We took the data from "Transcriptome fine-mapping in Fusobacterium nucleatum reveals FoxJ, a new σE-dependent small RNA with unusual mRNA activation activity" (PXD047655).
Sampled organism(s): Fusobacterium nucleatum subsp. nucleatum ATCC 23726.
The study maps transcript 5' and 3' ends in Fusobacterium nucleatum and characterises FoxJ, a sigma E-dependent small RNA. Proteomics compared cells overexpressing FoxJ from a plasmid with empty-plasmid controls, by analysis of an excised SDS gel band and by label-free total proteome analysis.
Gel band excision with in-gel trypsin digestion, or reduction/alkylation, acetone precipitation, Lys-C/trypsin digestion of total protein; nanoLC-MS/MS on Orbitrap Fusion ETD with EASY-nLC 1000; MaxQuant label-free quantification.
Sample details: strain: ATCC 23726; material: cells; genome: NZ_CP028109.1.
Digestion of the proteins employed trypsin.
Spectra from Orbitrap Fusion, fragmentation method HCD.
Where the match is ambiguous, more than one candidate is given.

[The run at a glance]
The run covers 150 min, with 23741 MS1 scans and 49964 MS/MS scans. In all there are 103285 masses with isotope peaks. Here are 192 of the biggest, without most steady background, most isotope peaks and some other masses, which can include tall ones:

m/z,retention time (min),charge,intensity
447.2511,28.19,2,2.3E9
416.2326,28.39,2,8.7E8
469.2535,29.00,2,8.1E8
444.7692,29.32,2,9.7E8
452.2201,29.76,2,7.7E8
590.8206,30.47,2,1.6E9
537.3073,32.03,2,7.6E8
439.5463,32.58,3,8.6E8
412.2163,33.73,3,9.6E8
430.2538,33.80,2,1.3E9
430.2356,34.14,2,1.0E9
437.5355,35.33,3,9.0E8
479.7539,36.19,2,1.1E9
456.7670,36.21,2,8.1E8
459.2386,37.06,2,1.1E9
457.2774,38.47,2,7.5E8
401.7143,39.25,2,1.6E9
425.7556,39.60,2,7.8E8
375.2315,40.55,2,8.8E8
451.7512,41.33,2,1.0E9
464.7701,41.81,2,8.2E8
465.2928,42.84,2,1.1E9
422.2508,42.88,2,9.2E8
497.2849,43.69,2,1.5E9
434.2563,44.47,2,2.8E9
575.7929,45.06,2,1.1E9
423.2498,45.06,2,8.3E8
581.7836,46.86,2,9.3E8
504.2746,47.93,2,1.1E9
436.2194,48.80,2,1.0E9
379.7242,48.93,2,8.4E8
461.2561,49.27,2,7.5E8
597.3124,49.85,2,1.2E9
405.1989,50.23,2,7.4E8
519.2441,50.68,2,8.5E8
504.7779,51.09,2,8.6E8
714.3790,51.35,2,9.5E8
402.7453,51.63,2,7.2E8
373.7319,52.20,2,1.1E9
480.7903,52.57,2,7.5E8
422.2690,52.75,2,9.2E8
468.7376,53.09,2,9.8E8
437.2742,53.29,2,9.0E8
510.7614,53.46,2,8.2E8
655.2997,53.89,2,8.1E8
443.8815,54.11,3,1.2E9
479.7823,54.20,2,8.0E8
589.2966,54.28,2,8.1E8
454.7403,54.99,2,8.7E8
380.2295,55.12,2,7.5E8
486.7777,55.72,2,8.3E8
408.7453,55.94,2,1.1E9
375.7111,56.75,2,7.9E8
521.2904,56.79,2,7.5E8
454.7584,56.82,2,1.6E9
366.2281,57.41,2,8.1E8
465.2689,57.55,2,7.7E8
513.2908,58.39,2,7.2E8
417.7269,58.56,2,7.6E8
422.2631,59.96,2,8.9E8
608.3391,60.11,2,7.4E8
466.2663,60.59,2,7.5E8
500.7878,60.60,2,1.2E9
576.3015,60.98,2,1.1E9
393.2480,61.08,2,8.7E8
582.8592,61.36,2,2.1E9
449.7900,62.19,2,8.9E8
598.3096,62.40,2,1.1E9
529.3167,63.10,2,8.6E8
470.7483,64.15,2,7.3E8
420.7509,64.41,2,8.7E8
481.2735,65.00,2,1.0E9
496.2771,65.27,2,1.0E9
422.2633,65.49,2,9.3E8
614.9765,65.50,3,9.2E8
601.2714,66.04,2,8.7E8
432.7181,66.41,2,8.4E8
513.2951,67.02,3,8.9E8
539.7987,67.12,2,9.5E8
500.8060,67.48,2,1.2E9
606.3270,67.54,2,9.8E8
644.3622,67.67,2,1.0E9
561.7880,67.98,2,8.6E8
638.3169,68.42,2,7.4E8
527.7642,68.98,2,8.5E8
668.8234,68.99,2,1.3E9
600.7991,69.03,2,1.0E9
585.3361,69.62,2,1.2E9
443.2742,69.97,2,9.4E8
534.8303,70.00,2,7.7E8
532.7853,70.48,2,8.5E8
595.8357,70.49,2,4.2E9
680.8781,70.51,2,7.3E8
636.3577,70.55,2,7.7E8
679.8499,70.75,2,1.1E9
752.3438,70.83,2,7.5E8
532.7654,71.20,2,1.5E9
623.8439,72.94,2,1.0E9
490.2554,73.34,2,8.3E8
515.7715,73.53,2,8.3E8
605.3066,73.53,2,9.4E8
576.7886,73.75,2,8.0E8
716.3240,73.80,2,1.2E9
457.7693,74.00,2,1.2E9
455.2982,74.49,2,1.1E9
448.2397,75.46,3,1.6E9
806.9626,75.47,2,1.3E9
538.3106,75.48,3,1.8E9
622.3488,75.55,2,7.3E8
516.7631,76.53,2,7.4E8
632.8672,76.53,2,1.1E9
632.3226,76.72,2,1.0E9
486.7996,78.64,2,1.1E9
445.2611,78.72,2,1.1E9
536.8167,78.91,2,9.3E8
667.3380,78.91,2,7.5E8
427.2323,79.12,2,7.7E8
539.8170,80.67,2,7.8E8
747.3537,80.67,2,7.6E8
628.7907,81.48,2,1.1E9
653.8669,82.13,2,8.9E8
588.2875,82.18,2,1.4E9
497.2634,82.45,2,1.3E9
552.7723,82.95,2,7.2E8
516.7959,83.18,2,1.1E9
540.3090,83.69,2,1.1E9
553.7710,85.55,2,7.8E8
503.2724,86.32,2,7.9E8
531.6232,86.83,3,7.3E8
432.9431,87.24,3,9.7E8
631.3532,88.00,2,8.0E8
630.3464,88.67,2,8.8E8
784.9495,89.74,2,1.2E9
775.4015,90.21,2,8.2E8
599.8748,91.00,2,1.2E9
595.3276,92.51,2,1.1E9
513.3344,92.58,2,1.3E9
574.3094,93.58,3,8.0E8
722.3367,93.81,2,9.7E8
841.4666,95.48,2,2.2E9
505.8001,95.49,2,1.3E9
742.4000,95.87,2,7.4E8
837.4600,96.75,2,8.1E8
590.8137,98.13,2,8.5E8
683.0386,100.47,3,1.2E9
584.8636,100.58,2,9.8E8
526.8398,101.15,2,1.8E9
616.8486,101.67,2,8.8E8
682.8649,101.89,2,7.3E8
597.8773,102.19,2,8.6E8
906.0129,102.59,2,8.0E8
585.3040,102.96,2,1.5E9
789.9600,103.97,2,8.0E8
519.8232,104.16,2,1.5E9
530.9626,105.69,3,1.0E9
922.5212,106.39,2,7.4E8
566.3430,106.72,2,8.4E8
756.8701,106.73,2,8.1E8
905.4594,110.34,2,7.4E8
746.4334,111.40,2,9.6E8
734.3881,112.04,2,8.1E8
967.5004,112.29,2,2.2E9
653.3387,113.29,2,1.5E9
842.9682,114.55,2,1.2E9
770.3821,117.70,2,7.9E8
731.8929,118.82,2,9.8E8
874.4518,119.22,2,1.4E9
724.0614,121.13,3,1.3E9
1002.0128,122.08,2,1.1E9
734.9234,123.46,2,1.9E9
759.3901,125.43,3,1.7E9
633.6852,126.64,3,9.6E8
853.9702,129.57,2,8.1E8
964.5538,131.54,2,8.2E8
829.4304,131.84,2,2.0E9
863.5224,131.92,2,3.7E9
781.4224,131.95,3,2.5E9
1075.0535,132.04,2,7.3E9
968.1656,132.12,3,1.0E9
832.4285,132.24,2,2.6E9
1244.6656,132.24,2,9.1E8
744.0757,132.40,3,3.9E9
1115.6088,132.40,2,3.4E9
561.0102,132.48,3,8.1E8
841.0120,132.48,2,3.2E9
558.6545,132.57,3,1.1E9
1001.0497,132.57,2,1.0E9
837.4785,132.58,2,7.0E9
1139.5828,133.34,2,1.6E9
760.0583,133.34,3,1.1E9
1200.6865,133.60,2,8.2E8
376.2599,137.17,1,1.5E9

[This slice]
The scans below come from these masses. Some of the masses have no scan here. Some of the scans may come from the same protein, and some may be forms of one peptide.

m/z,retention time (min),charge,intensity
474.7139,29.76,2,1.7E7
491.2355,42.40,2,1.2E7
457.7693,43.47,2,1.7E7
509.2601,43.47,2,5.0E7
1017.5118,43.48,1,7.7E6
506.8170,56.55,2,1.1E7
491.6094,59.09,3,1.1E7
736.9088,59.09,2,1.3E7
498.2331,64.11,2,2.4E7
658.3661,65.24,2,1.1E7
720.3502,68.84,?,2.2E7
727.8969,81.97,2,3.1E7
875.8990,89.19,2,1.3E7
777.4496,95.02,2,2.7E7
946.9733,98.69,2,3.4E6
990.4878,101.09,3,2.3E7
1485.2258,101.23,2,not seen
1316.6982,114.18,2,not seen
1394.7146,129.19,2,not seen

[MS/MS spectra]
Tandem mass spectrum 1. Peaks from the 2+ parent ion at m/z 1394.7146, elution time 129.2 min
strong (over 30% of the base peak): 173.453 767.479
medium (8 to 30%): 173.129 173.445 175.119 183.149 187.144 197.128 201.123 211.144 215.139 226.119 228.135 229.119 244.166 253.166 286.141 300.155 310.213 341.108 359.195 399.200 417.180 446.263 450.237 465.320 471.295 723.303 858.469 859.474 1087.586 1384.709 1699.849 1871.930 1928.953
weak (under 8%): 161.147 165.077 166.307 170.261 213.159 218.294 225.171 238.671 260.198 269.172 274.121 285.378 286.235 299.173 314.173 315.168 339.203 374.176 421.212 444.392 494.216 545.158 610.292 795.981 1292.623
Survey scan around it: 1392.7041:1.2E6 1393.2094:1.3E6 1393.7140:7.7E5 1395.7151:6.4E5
Marked peaks: nothing assigned
Peptide matches: no reliable match

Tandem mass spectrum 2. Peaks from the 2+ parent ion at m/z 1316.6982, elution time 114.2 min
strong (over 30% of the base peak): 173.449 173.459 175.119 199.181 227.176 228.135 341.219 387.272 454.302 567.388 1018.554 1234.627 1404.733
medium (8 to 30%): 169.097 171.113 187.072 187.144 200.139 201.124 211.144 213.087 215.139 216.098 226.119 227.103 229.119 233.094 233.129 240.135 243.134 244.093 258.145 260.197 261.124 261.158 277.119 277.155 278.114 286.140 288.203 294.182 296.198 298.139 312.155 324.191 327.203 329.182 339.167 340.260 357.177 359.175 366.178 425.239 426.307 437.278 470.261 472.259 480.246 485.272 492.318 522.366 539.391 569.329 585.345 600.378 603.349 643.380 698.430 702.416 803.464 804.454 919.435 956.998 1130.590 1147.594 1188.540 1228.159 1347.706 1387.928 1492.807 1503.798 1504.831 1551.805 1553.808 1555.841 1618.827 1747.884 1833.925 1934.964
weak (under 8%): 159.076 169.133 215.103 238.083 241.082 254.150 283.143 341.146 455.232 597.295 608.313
Marked peaks:
171.113,internal GL
175.119,y1
199.181,a2
200.139,internal IN-CO
201.124,internal LS
215.103,internal DV
216.098,internal SQ
227.176,b2
228.135,internal IN
233.094,internal MT
240.135,internal GLS-H2O
244.093,internal QD
258.145,internal GLS
288.203,y2
329.182,internal QTV
340.260,b3
341.219,internal LIN
359.175,internal NLM
387.272,y3
426.307,a4
437.278,b4-NH3
454.302,b4
472.259,internal INLM
485.272,y4-NH3
539.391,a5
567.388,b5
603.349,y5
698.430,b6
702.416,y6
803.464,y7
1018.554,y9
1147.594,y10
1234.627,y11
1347.706,y12
1404.733,y13
1503.798,y14
1618.827,y15
1833.925,y17
1934.964,y18
Peptide matches:
1. ILINLMTSQDVGLSESQTVTDVIR - confident, 99%
Protein: Cell division protein FtsZ (ftsZ, D5RBA6)

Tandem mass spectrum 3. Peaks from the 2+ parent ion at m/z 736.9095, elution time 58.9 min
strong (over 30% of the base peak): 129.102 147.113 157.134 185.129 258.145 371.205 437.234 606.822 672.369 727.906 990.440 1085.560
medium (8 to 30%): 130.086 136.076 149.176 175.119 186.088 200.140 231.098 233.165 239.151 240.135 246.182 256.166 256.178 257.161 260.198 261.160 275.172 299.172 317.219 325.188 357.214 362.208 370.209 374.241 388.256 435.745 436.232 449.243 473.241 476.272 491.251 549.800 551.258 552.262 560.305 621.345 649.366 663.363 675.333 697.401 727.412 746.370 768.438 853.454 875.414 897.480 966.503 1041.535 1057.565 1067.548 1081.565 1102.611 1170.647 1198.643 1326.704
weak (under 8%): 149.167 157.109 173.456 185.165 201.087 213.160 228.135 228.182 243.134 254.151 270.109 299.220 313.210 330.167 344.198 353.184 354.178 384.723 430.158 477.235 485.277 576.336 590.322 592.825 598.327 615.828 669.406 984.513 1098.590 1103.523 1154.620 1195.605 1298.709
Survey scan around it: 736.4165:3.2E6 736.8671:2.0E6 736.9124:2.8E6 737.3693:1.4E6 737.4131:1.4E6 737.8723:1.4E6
Marked peaks:
129.102,y1-H2O
130.086,y1-NH3
147.113,y1
228.135,internal GIG
228.182,a2
239.151,b2-NH3
256.178,b2
257.161,y2-H2O
258.145,y2-NH3
275.172,y2
354.178,b3-NH3
371.205,b3
384.723,b8^2
388.256,y3
449.243,b9^2
576.336,y5
598.327,b6
669.406,a7
697.401,b7
727.906,p-H2O^2
768.438,b8
897.480,b9
966.503,b10-H2O
984.513,b10
1057.565,a11
1067.548,b11-H2O
1085.560,b11
1102.611,y11
1170.647,a12
1198.643,b12
1298.709,y13-H2O
1326.704,b13
Peptide matches:
1. RVN[Deamidated]GIGVAESTIQK - fairly confident, 90%
Protein: Protein translocase subunit SecD (secD, D5RBP1)

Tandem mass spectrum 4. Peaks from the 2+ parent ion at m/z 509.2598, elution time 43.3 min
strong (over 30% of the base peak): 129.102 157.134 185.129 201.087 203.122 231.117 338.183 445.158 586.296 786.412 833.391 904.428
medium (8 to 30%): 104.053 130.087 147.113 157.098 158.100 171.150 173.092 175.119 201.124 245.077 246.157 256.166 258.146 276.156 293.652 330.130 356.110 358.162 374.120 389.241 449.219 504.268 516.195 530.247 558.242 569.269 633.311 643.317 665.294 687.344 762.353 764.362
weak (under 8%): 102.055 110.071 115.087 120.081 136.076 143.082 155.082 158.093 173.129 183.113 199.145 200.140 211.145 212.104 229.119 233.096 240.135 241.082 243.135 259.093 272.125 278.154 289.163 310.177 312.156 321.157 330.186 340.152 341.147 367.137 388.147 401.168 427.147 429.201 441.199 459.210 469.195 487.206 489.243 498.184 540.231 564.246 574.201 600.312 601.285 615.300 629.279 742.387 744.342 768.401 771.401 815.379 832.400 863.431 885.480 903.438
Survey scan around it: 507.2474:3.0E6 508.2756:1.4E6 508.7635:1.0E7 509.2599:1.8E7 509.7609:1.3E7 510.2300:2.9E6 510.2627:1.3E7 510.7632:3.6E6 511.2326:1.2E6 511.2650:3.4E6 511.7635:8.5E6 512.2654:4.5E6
Marked peaks:
102.055,imm. E
129.102,y1-H2O
130.087,y1-NH3
147.113,y1
157.134,a2
185.129,b2
256.166,b3
258.146,y2-H2O
272.125,internal AAE
276.156,y2
330.130,internal AEE
340.152,internal EDI-H2O
356.110,internal EED-H2O
358.162,internal EDI
374.120,internal EED
389.241,y3
401.168,internal AAEE
445.158,internal AEED
487.206,internal EEDI
504.268,y4
601.285,a6
615.300,y5-H2O
629.279,b6
633.311,y5
744.342,y6-H2O
762.353,y6
815.379,y7-H2O
833.391,y7
904.428,y8
Peptide matches:
1. LAAEEDIEK - confident, 99%
Protein: Cell division protein FtsZ (ftsZ, D5RBA6)
Probably co-isolated: MVVTPNEAR [z=2] - y1 175.119, b2 231.117, y2 246.157, b3 330.186, y4 489.243, y5 586.296, y6 687.344, y7 786.412, y8 885.480

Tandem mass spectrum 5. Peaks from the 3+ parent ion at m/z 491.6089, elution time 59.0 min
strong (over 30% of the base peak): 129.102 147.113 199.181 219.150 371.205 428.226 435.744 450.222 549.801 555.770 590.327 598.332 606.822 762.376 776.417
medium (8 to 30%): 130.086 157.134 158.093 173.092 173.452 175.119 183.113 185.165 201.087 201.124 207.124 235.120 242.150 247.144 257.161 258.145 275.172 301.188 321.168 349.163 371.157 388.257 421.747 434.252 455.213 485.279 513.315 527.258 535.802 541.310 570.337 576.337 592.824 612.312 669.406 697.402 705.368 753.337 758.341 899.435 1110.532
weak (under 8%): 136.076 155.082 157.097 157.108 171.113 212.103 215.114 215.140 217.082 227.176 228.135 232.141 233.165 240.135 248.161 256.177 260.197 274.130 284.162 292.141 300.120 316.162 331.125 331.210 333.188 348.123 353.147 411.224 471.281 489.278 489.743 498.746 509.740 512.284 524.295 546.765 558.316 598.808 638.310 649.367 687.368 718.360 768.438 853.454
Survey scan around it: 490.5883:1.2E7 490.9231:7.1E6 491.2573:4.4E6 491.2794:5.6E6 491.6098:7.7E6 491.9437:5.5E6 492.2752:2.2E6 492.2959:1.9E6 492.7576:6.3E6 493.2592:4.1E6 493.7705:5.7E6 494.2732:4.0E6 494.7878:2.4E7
Same neutral mass as scan 3, at another charge and at about the same time. The peaks in common include scan 3's b3, b6, b7, b8, y1, y2, y3 and y5.
Marked peaks:
129.102,y1-H2O
130.086,y1-NH3
147.113,y1
228.135,internal GIG
256.177,b2
257.161,y2-H2O
258.145,y2-NH3
275.172,y2
371.205,b3
388.257,y3
428.226,b4
513.315,a5
541.310,b5
570.337,a6
576.337,y5
598.332,b6
669.406,a7
687.368,y6-H2O
697.402,b7
768.438,b8
776.417,y7
Peptide matches:
1. RVN[Deamidated]GIGVAESTIQK - fairly confident, 90%
Protein: Protein translocase subunit SecD (secD, D5RBP1)

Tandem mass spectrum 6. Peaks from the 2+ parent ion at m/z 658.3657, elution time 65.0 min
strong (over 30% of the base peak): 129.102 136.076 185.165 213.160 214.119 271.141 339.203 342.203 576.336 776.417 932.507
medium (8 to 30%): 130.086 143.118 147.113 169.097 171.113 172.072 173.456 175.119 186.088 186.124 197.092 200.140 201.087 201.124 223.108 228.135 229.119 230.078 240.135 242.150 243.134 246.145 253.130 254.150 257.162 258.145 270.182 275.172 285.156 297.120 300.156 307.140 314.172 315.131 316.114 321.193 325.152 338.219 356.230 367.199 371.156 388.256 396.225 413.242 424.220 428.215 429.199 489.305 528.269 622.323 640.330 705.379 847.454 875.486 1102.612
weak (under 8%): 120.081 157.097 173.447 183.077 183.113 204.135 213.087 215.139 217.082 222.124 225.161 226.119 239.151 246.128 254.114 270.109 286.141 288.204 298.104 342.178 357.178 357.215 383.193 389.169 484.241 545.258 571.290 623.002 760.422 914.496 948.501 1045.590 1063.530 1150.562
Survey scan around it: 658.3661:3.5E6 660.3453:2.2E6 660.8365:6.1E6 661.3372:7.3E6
Relative to scan 3, the neutral mass is about 157.09 Da lighter. The peaks in common include scan 3's y1, y2, y3, y5 and y11. Moved by the same mass: scan 3's b3 to 214.119 (b2 here).
Marked peaks:
129.102,y1-H2O
130.086,y1-NH3
147.113,y1
186.124,a2
197.092,b2-NH3
214.119,b2
228.135,internal GIG
253.130,b3-H2O
254.114,b3-NH3
257.162,y2-H2O
258.145,y2-NH3
270.182,internal IGV
271.141,b3
275.172,y2
285.156,internal NGI
300.156,internal VAE
342.178,internal NGIG
357.178,internal GVAE
367.199,b4-NH3
388.256,y3
389.169,internal AEST
424.220,b5-NH3
489.305,y4
576.336,y5
705.379,y6
776.417,y7
875.486,y8
914.496,y9-H2O
932.507,y9
1045.590,y10
1102.612,y11
Peptide matches:
1. VNGIGVAESTIQK - confident, 99%
Protein: Protein translocase subunit SecD (secD, D5RBP1)

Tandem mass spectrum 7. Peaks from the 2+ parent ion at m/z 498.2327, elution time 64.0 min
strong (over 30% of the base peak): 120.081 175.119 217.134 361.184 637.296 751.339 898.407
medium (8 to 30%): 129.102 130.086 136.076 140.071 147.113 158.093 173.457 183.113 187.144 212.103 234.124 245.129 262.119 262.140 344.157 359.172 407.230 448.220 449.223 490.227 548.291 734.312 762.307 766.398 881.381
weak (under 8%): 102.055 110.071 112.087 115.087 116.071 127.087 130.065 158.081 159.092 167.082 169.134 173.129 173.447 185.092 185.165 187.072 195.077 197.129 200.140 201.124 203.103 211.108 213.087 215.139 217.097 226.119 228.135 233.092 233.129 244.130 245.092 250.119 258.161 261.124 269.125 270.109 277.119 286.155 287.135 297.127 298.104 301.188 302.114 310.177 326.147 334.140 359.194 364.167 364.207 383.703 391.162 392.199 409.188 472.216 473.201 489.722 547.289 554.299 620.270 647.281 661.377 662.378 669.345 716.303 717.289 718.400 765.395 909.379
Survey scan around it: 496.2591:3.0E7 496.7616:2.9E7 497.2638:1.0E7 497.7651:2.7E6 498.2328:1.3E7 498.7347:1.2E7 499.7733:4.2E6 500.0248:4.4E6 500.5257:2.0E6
Marked peaks:
102.055,imm. E
112.087,imm. R-NH3
120.081,imm. F
158.093,y1-NH3
175.119,y1
187.072,internal EG
217.134,a2
234.124,internal FN-CO
245.129,b2
262.119,internal FN
277.119,internal FE
286.155,y2-H2O
287.135,y2-NH3
334.140,internal FEG
344.157,y3-NH3
359.172,b3
361.184,y3
391.162,internal NFE
409.188,internal FNF
472.216,y4-H2O
473.201,y4-NH3
489.722,p-NH3^2
490.227,y4
620.270,y5-NH3
637.296,y5
734.312,y6-NH3
751.339,y6
881.381,y7-NH3
898.407,y7
Peptide matches:
1. PFNFEGER - confident, 99%
Protein: Cell division protein FtsZ (ftsZ, D5RBA6)

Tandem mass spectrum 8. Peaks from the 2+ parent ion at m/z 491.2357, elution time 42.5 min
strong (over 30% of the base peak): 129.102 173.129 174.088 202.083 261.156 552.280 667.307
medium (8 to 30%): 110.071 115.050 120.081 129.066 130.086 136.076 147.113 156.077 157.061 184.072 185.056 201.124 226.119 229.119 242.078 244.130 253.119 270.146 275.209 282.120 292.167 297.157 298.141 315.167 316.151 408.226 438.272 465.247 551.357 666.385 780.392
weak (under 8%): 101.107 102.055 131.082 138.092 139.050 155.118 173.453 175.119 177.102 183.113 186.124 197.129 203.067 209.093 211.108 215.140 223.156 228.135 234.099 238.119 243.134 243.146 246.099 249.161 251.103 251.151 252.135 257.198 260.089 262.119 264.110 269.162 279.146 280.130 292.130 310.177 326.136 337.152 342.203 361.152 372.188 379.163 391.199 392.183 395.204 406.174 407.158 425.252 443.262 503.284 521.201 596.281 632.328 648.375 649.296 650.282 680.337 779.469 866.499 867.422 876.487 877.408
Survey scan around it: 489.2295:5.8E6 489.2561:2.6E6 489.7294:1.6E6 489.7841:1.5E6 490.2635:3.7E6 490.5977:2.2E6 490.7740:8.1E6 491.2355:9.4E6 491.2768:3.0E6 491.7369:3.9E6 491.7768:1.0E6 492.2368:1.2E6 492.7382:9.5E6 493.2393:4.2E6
Marked peaks:
101.107,imm. K
120.081,imm. F
129.102,y1-H2O
130.086,y1-NH3
147.113,y1
174.088,a2
184.072,b2-H2O
185.056,b2-NH3
202.083,b2
242.078,internal DSG-H2O
243.146,y2-H2O
244.130,y2-NH3
260.089,internal DSG
261.156,y2
292.130,internal SGF
297.157,b3-H2O
298.141,b3-NH3
315.167,b3
316.151,internal SID
391.199,y3-NH3
406.174,internal SGFN
407.158,internal DSGF
408.226,y3
465.247,y4
552.280,y5
649.296,y6-H2O
650.282,y6-NH3
667.307,y6
780.392,y7
867.422,y8
Peptide matches:
1. NSIDSGFNK - confident, 99%
Protein: Protein translocase subunit SecD (secD, D5RBP1)
Probably co-isolated: GSHLSGGKLELENK [z=3] - b3 282.120, b4 395.204, y4 503.284, b7 596.281, y5 632.328

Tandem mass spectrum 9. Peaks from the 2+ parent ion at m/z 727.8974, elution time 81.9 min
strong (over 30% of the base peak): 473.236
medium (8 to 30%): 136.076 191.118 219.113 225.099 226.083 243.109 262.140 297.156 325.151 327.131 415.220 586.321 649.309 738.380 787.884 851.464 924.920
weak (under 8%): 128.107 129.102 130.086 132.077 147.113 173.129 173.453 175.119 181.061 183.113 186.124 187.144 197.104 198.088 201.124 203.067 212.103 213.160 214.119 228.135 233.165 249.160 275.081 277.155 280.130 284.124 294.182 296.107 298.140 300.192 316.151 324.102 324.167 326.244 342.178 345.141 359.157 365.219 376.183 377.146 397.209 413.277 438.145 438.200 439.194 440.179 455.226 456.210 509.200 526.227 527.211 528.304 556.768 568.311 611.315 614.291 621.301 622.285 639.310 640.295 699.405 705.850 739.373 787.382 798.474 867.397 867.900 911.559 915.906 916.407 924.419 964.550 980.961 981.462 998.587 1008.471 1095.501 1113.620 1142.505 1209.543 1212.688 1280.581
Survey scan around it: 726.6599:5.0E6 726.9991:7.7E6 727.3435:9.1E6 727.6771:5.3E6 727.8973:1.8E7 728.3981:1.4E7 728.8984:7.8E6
Marked peaks:
129.102,y1-H2O
130.086,y1-NH3
147.113,y1
173.129,internal SL-CO
183.113,internal SL-H2O
186.124,internal NV-CO
201.124,internal SL
203.067,internal DS
212.103,internal PN
213.160,internal LV
214.119,internal NV
225.099,b2-H2O
226.083,b2-NH3
243.109,b2
262.140,y2
298.140,internal DSL-H2O
300.192,internal SLV
316.151,internal DSL
324.167,b3-H2O
325.151,b3-NH3
326.244,internal LVI
327.131,internal PND
342.178,b3
359.157,y3-NH3
376.183,y3
413.277,internal SLVI
415.220,internal VDSL
439.194,b4-H2O
440.179,b4-NH3
455.226,y4-H2O
456.210,y4-NH3
473.236,y4
526.227,b5-H2O
527.211,b5-NH3
568.311,y5-H2O
586.321,y5
639.310,b6-H2O
640.295,b6-NH3
699.405,y6
738.380,b7-H2O
798.474,y7
851.464,b8-H2O
911.559,y8
964.550,b9-H2O
998.587,y9
1113.620,y10
1212.688,y11
Peptide matches:
1. QNVDSLVIIPNDK - confident, 99%
Protein: Cell division protein FtsZ (ftsZ, D5RBA6)

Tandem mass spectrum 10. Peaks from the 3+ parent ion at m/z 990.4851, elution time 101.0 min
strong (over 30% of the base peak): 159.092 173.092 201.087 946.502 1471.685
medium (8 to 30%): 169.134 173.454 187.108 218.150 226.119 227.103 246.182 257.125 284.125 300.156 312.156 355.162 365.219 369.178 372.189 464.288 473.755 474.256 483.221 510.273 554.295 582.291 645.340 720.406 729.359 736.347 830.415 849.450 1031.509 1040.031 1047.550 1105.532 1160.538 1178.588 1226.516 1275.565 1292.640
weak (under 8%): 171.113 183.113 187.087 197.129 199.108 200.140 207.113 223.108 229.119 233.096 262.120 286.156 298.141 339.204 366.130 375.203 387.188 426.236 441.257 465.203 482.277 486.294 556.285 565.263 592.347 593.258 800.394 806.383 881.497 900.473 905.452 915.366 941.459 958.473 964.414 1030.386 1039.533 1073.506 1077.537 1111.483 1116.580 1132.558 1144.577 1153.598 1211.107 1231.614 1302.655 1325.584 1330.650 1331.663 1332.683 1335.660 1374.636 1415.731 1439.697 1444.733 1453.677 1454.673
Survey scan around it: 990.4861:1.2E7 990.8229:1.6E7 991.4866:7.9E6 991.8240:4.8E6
Marked peaks:
173.092,a2
183.113,y3^2
200.140,y2-H2O
201.087,b2
218.150,y2
257.125,internal GAQ
284.125,internal PEG
300.156,b3
339.204,internal PQI
355.162,internal PEGA
365.219,y3
366.130,internal SYD
369.178,b4-H2O
375.203,internal QVF
387.188,b4
426.236,internal PQIS
441.257,internal NLGR
464.288,y4
465.203,internal VSYD
473.755,y9^2
474.256,y9^2 isotope
483.221,internal PEGAQ
582.291,internal PEGAQV
592.347,y5
720.406,y7
830.415,b15-H2O^2
849.450,y8
946.502,y9
1039.533,y19^2
1040.031,y19^2 isotope
1047.550,y10
1077.537,a10
1105.532,b10
1144.577,y21-NH3^2
1178.588,y11
1292.640,y12
1302.655,a12
1330.650,b12
1331.663,b12 isotope
1335.660,y24^2
1439.697,y13
Peptide matches:
1. AEVSYDNLGRPQISFNMTPEGAQVFAK - confident, 99%
Protein: Protein translocase subunit SecD (secD, D5RBP1)

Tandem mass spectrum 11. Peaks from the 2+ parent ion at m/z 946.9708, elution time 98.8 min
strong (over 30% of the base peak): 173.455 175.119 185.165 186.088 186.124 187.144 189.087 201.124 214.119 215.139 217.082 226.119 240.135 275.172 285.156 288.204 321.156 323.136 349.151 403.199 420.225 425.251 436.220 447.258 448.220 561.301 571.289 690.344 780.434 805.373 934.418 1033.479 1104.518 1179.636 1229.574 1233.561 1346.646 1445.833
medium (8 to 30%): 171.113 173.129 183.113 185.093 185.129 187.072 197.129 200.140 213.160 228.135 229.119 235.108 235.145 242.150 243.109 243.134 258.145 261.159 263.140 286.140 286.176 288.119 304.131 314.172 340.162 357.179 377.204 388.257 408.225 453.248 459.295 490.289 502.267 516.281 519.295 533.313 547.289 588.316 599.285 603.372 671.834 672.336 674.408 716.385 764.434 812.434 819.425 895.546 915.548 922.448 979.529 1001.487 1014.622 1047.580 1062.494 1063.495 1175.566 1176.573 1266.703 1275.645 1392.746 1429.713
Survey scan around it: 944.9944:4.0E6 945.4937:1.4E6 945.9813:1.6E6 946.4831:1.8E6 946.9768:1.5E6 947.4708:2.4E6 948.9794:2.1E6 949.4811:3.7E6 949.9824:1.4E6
Marked peaks:
186.088,b3
314.172,internal LEA
321.156,a4
349.151,b4
420.225,a5
447.258,y4
448.220,b5
519.295,a6
547.289,b6
561.301,y5
672.336,y6-H2O
690.344,y6
805.373,y7
934.418,y8
1033.479,y9
1104.518,y10
1233.561,y11
1346.646,y12
Peptide matches:
1. GGAYVVLEAVEDENSNVK - confident, 99%
Protein: Protein translocase subunit SecD (secD, D5RBP1)

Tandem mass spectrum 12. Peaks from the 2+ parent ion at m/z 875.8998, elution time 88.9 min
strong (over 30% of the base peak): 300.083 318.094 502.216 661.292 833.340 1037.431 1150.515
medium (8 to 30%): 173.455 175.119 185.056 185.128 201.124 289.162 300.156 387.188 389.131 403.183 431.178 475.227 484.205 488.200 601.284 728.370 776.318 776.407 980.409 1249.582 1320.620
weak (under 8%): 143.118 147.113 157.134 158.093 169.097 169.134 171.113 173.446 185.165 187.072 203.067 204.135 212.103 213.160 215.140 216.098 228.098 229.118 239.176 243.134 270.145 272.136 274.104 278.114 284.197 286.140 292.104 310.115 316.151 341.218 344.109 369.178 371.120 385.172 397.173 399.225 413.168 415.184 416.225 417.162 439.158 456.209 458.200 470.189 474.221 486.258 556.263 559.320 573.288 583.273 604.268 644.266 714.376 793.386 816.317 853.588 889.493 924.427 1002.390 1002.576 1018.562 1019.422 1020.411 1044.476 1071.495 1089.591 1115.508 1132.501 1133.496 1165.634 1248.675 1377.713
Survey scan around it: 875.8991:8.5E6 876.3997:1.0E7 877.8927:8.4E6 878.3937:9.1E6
Marked peaks:
143.118,internal AV-CO
157.134,internal IA-CO
158.093,y1-NH3
171.113,internal AV
175.119,y1
185.056,b2-H2O
185.128,internal IA
185.165,internal VL-CO
187.072,internal GE
201.124,internal DI-CO
203.067,b2
213.160,internal VL
229.118,internal DI
272.136,y2-NH3
284.197,internal IAV
289.162,y2
300.083,b3-H2O
300.156,internal DIA
316.151,internal SDI
318.094,b3
341.218,internal AVLG
387.188,internal SDIA
399.225,internal DIAV
403.183,a4
413.168,b4-H2O
431.178,b4
458.200,y4-NH3
474.221,a5
475.227,y4
484.205,b5-H2O
502.216,b5
573.288,a6
583.273,b6-H2O
601.284,b6
604.268,y5
644.266,y6-NH3
661.292,y6
776.318,y7
816.317,y8-NH3
833.340,y8
980.409,y9
1019.422,y10-H2O
1020.411,y10-NH3
1037.431,y10
1132.501,y11-H2O
1133.496,y11-NH3
1150.515,y11
1249.582,y12
1320.620,y13
Peptide matches:
1. DSDIAVLGFGDGEGENR - confident, 99%
Protein: Cell division protein FtsZ (ftsZ, D5RBA6)

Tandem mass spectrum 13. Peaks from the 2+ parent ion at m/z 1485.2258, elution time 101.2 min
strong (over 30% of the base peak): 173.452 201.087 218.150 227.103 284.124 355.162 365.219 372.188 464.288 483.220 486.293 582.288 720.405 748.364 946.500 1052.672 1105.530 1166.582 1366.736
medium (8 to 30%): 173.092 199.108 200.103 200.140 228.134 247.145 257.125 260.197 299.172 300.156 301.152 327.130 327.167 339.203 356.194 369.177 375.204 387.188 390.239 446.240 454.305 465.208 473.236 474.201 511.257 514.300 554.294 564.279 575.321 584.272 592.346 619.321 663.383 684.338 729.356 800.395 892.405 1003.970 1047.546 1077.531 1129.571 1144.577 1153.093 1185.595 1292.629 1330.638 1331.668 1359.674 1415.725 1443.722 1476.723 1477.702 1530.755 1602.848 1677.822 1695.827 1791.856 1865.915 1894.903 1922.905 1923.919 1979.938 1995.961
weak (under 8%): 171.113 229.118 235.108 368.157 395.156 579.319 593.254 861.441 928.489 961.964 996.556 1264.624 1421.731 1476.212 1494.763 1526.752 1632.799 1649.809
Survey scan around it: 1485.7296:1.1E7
The same neutral mass as scan 10, at another charge and at about the same time. Recurring here: that scan's y2, y3, y4, y5, y7, y9, y10 and y12.
Marked peaks:
173.092,a2
200.140,y2-H2O
201.087,b2
218.150,y2
257.125,internal GAQ
284.124,internal PEG
299.172,internal AQV
300.156,b3
339.203,internal PQI
355.162,internal PEGA
356.194,internal GAQV
365.219,y3
369.177,b4-H2O
375.204,internal QVF
387.188,b4
446.240,internal AQVF
464.288,y4
483.220,internal PEGAQ
575.321,y5-NH3
582.288,internal PEGAQV
592.346,y5
663.383,y6
720.405,y7
892.405,b8
928.489,y9-H2O
946.500,y9
961.964,b17^2
1003.970,b18-NH3^2
1047.546,y10
1077.531,a10
1105.530,b10
1144.577,y21-NH3^2
1153.093,y21^2
1292.629,y12
1330.638,b12
1415.725,a13
1443.722,b13
1476.212,p-H2O^2
1476.723,p-NH3^2
1530.755,b14
1677.822,b15
1791.856,b16
1894.903,a17
1922.905,b17
1923.919,b17 isotope
Peptide matches:
1. AEVSYDNLGRPQISFNMTPEGAQVFAK - confident, 99%
Protein: Protein translocase subunit SecD (secD, D5RBP1)

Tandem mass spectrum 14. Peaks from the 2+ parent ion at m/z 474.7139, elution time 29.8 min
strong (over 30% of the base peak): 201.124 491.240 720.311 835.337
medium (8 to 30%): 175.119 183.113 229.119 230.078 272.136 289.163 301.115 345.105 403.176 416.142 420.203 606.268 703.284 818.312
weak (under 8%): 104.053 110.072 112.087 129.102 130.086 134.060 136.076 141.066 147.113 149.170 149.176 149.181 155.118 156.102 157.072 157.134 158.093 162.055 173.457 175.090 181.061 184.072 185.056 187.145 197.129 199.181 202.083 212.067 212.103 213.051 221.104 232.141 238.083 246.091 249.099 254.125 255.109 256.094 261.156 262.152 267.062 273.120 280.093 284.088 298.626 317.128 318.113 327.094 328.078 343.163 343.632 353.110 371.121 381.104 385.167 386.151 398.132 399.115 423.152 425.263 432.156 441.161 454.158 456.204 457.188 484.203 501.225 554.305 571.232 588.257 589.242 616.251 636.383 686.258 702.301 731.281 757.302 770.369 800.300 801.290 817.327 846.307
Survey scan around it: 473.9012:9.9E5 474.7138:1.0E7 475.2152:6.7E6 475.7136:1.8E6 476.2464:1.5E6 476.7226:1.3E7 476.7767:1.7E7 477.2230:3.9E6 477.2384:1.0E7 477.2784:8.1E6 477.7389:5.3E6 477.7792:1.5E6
Marked peaks:
104.053,imm. M
112.087,imm. R-NH3
158.093,y1-NH3
175.119,y1
201.124,a2
202.083,internal DN-CO
229.119,b2
230.078,internal DN
246.091,internal MN
272.136,y2-NH3
289.163,y2
301.115,internal NDA
317.128,internal AMN
318.113,internal DAM
343.163,b3
345.105,internal DND
403.176,y3-NH3
416.142,internal DNDA
420.203,y3
432.156,internal NDAM
441.161,b4-NH3
491.240,y4
588.257,y5-H2O
589.242,y5-NH3
606.268,y5
702.301,y6-H2O
703.284,y6-NH3
720.311,y6
817.327,y7-H2O
818.312,y7-NH3
835.337,y7
Peptide matches:
1. IDNDAMNR - confident, 99%
Protein: Protein translocase subunit SecD (secD, D5RBP1)

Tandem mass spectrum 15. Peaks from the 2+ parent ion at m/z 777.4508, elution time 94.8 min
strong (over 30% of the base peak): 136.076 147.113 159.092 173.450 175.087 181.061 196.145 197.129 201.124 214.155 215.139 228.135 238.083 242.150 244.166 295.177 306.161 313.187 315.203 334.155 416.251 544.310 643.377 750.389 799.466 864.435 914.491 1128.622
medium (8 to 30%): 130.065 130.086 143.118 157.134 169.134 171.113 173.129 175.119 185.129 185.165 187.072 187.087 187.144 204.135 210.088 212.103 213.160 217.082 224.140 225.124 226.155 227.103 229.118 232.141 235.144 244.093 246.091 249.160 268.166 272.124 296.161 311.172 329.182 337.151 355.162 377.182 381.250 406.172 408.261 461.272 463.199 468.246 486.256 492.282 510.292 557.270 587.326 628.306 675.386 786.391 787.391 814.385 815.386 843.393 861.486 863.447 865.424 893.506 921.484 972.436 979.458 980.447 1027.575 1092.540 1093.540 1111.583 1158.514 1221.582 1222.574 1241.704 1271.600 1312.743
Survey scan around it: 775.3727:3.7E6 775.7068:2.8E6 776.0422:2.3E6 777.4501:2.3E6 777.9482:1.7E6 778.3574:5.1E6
Marked peaks:
130.086,y1-NH3
147.113,y1
214.155,a2
224.140,b2-H2O
225.124,b2-NH3
226.155,y2-H2O
242.150,b2
244.166,y2
272.124,internal DGV
295.177,b3-H2O
296.161,b3-NH3
311.172,internal VQT-H2O
313.187,b3
315.203,y3
329.182,internal VQT
408.261,b4-H2O
416.251,y4
510.292,b5-NH3
544.310,y5
643.377,y6
799.466,y8
893.506,b9-H2O
914.491,y9
1027.575,y10
1128.622,y11
1241.704,y12
1312.743,y13
Peptide matches:
1. QLAITLDGVVQTAPK - confident, 99%
Protein: Protein translocase subunit SecD (secD, D5RBP1)

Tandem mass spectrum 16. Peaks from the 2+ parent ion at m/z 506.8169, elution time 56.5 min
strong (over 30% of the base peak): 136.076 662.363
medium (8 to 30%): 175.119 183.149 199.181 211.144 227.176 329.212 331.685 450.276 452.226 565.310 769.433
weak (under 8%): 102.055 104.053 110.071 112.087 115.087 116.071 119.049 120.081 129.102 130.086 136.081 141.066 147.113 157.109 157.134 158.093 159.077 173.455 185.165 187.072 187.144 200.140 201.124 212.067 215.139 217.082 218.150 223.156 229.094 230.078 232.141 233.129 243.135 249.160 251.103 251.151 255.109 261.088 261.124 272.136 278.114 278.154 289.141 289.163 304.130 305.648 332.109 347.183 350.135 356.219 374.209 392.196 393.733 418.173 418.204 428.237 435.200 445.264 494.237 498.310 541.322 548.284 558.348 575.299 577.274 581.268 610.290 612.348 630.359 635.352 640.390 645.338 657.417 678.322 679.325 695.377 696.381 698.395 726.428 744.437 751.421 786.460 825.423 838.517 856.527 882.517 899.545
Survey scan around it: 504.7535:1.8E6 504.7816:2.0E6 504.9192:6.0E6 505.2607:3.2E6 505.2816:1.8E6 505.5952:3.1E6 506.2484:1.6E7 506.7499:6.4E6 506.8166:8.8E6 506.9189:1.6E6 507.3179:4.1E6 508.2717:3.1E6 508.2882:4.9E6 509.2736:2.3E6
Marked peaks:
102.055,imm. E
112.087,imm. R-NH3
157.109,y1-H2O
158.093,y1-NH3
175.119,y1
199.181,a2
227.176,b2
329.212,y5^2
356.219,b3
393.733,y6^2
428.237,y3-NH3
445.264,y3
450.276,y7^2
498.310,p-NH3^2
541.322,y4-NH3
558.348,y4
640.390,y5-NH3
657.417,y5
769.433,y6-NH3
786.460,y6
838.517,b7
882.517,y7-NH3
899.545,y7
Peptide matches:
1. LIEVLNRR - confident, 98%
Protein: Protein translocase subunit SecD (secD, D5RBP1)
Probably co-isolated: ADYPLYNR [z=2] - b2 187.072, y2 289.163, b3 350.135, y3 452.226, y4 565.310, y5 662.363, y6 825.423

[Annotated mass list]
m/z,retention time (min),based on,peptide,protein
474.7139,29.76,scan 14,IDNDAMNR,secD
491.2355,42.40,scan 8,NSIDSGFNK,secD
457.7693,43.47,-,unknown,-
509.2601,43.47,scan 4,LAAEEDIEK,ftsZ
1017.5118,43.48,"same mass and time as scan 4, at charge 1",LAAEEDIEK,ftsZ
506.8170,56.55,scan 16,LIEVLNRR,secD
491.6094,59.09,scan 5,RVN[Deamidated]GIGVAESTIQK,secD
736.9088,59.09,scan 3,RVN[Deamidated]GIGVAESTIQK,secD
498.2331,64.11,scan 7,PFNFEGER,ftsZ
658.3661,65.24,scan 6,VNGIGVAESTIQK,secD
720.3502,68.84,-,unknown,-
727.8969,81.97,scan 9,QNVDSLVIIPNDK,ftsZ
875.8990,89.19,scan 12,DSDIAVLGFGDGEGENR,ftsZ
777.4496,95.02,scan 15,QLAITLDGVVQTAPK,secD
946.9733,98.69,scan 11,GGAYVVLEAVEDENSNVK,secD
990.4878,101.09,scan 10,AEVSYDNLGRPQISFNMTPEGAQVFAK,secD
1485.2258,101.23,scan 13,AEVSYDNLGRPQISFNMTPEGAQVFAK,secD
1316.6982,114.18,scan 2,ILINLMTSQDVGLSESQTVTDVIR,ftsZ
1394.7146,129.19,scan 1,unknown,-

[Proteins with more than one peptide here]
- Scans 2, 4, 7, 9 and 12: 5 peptides of Cell division protein FtsZ (ftsZ, D5RBA6). These scans cover residues 77-85, 132-139, 153-165, 217-233 and 257-280 of its 360 residues.
- Scans 3, 5, 6, 8, 10, 11, 13, 14, 15 and 16: 8 peptides of Protein translocase subunit SecD (secD, D5RBP1). These scans cover residues 36-82, 135-161, 170-184 and 327-335 of its 411 residues.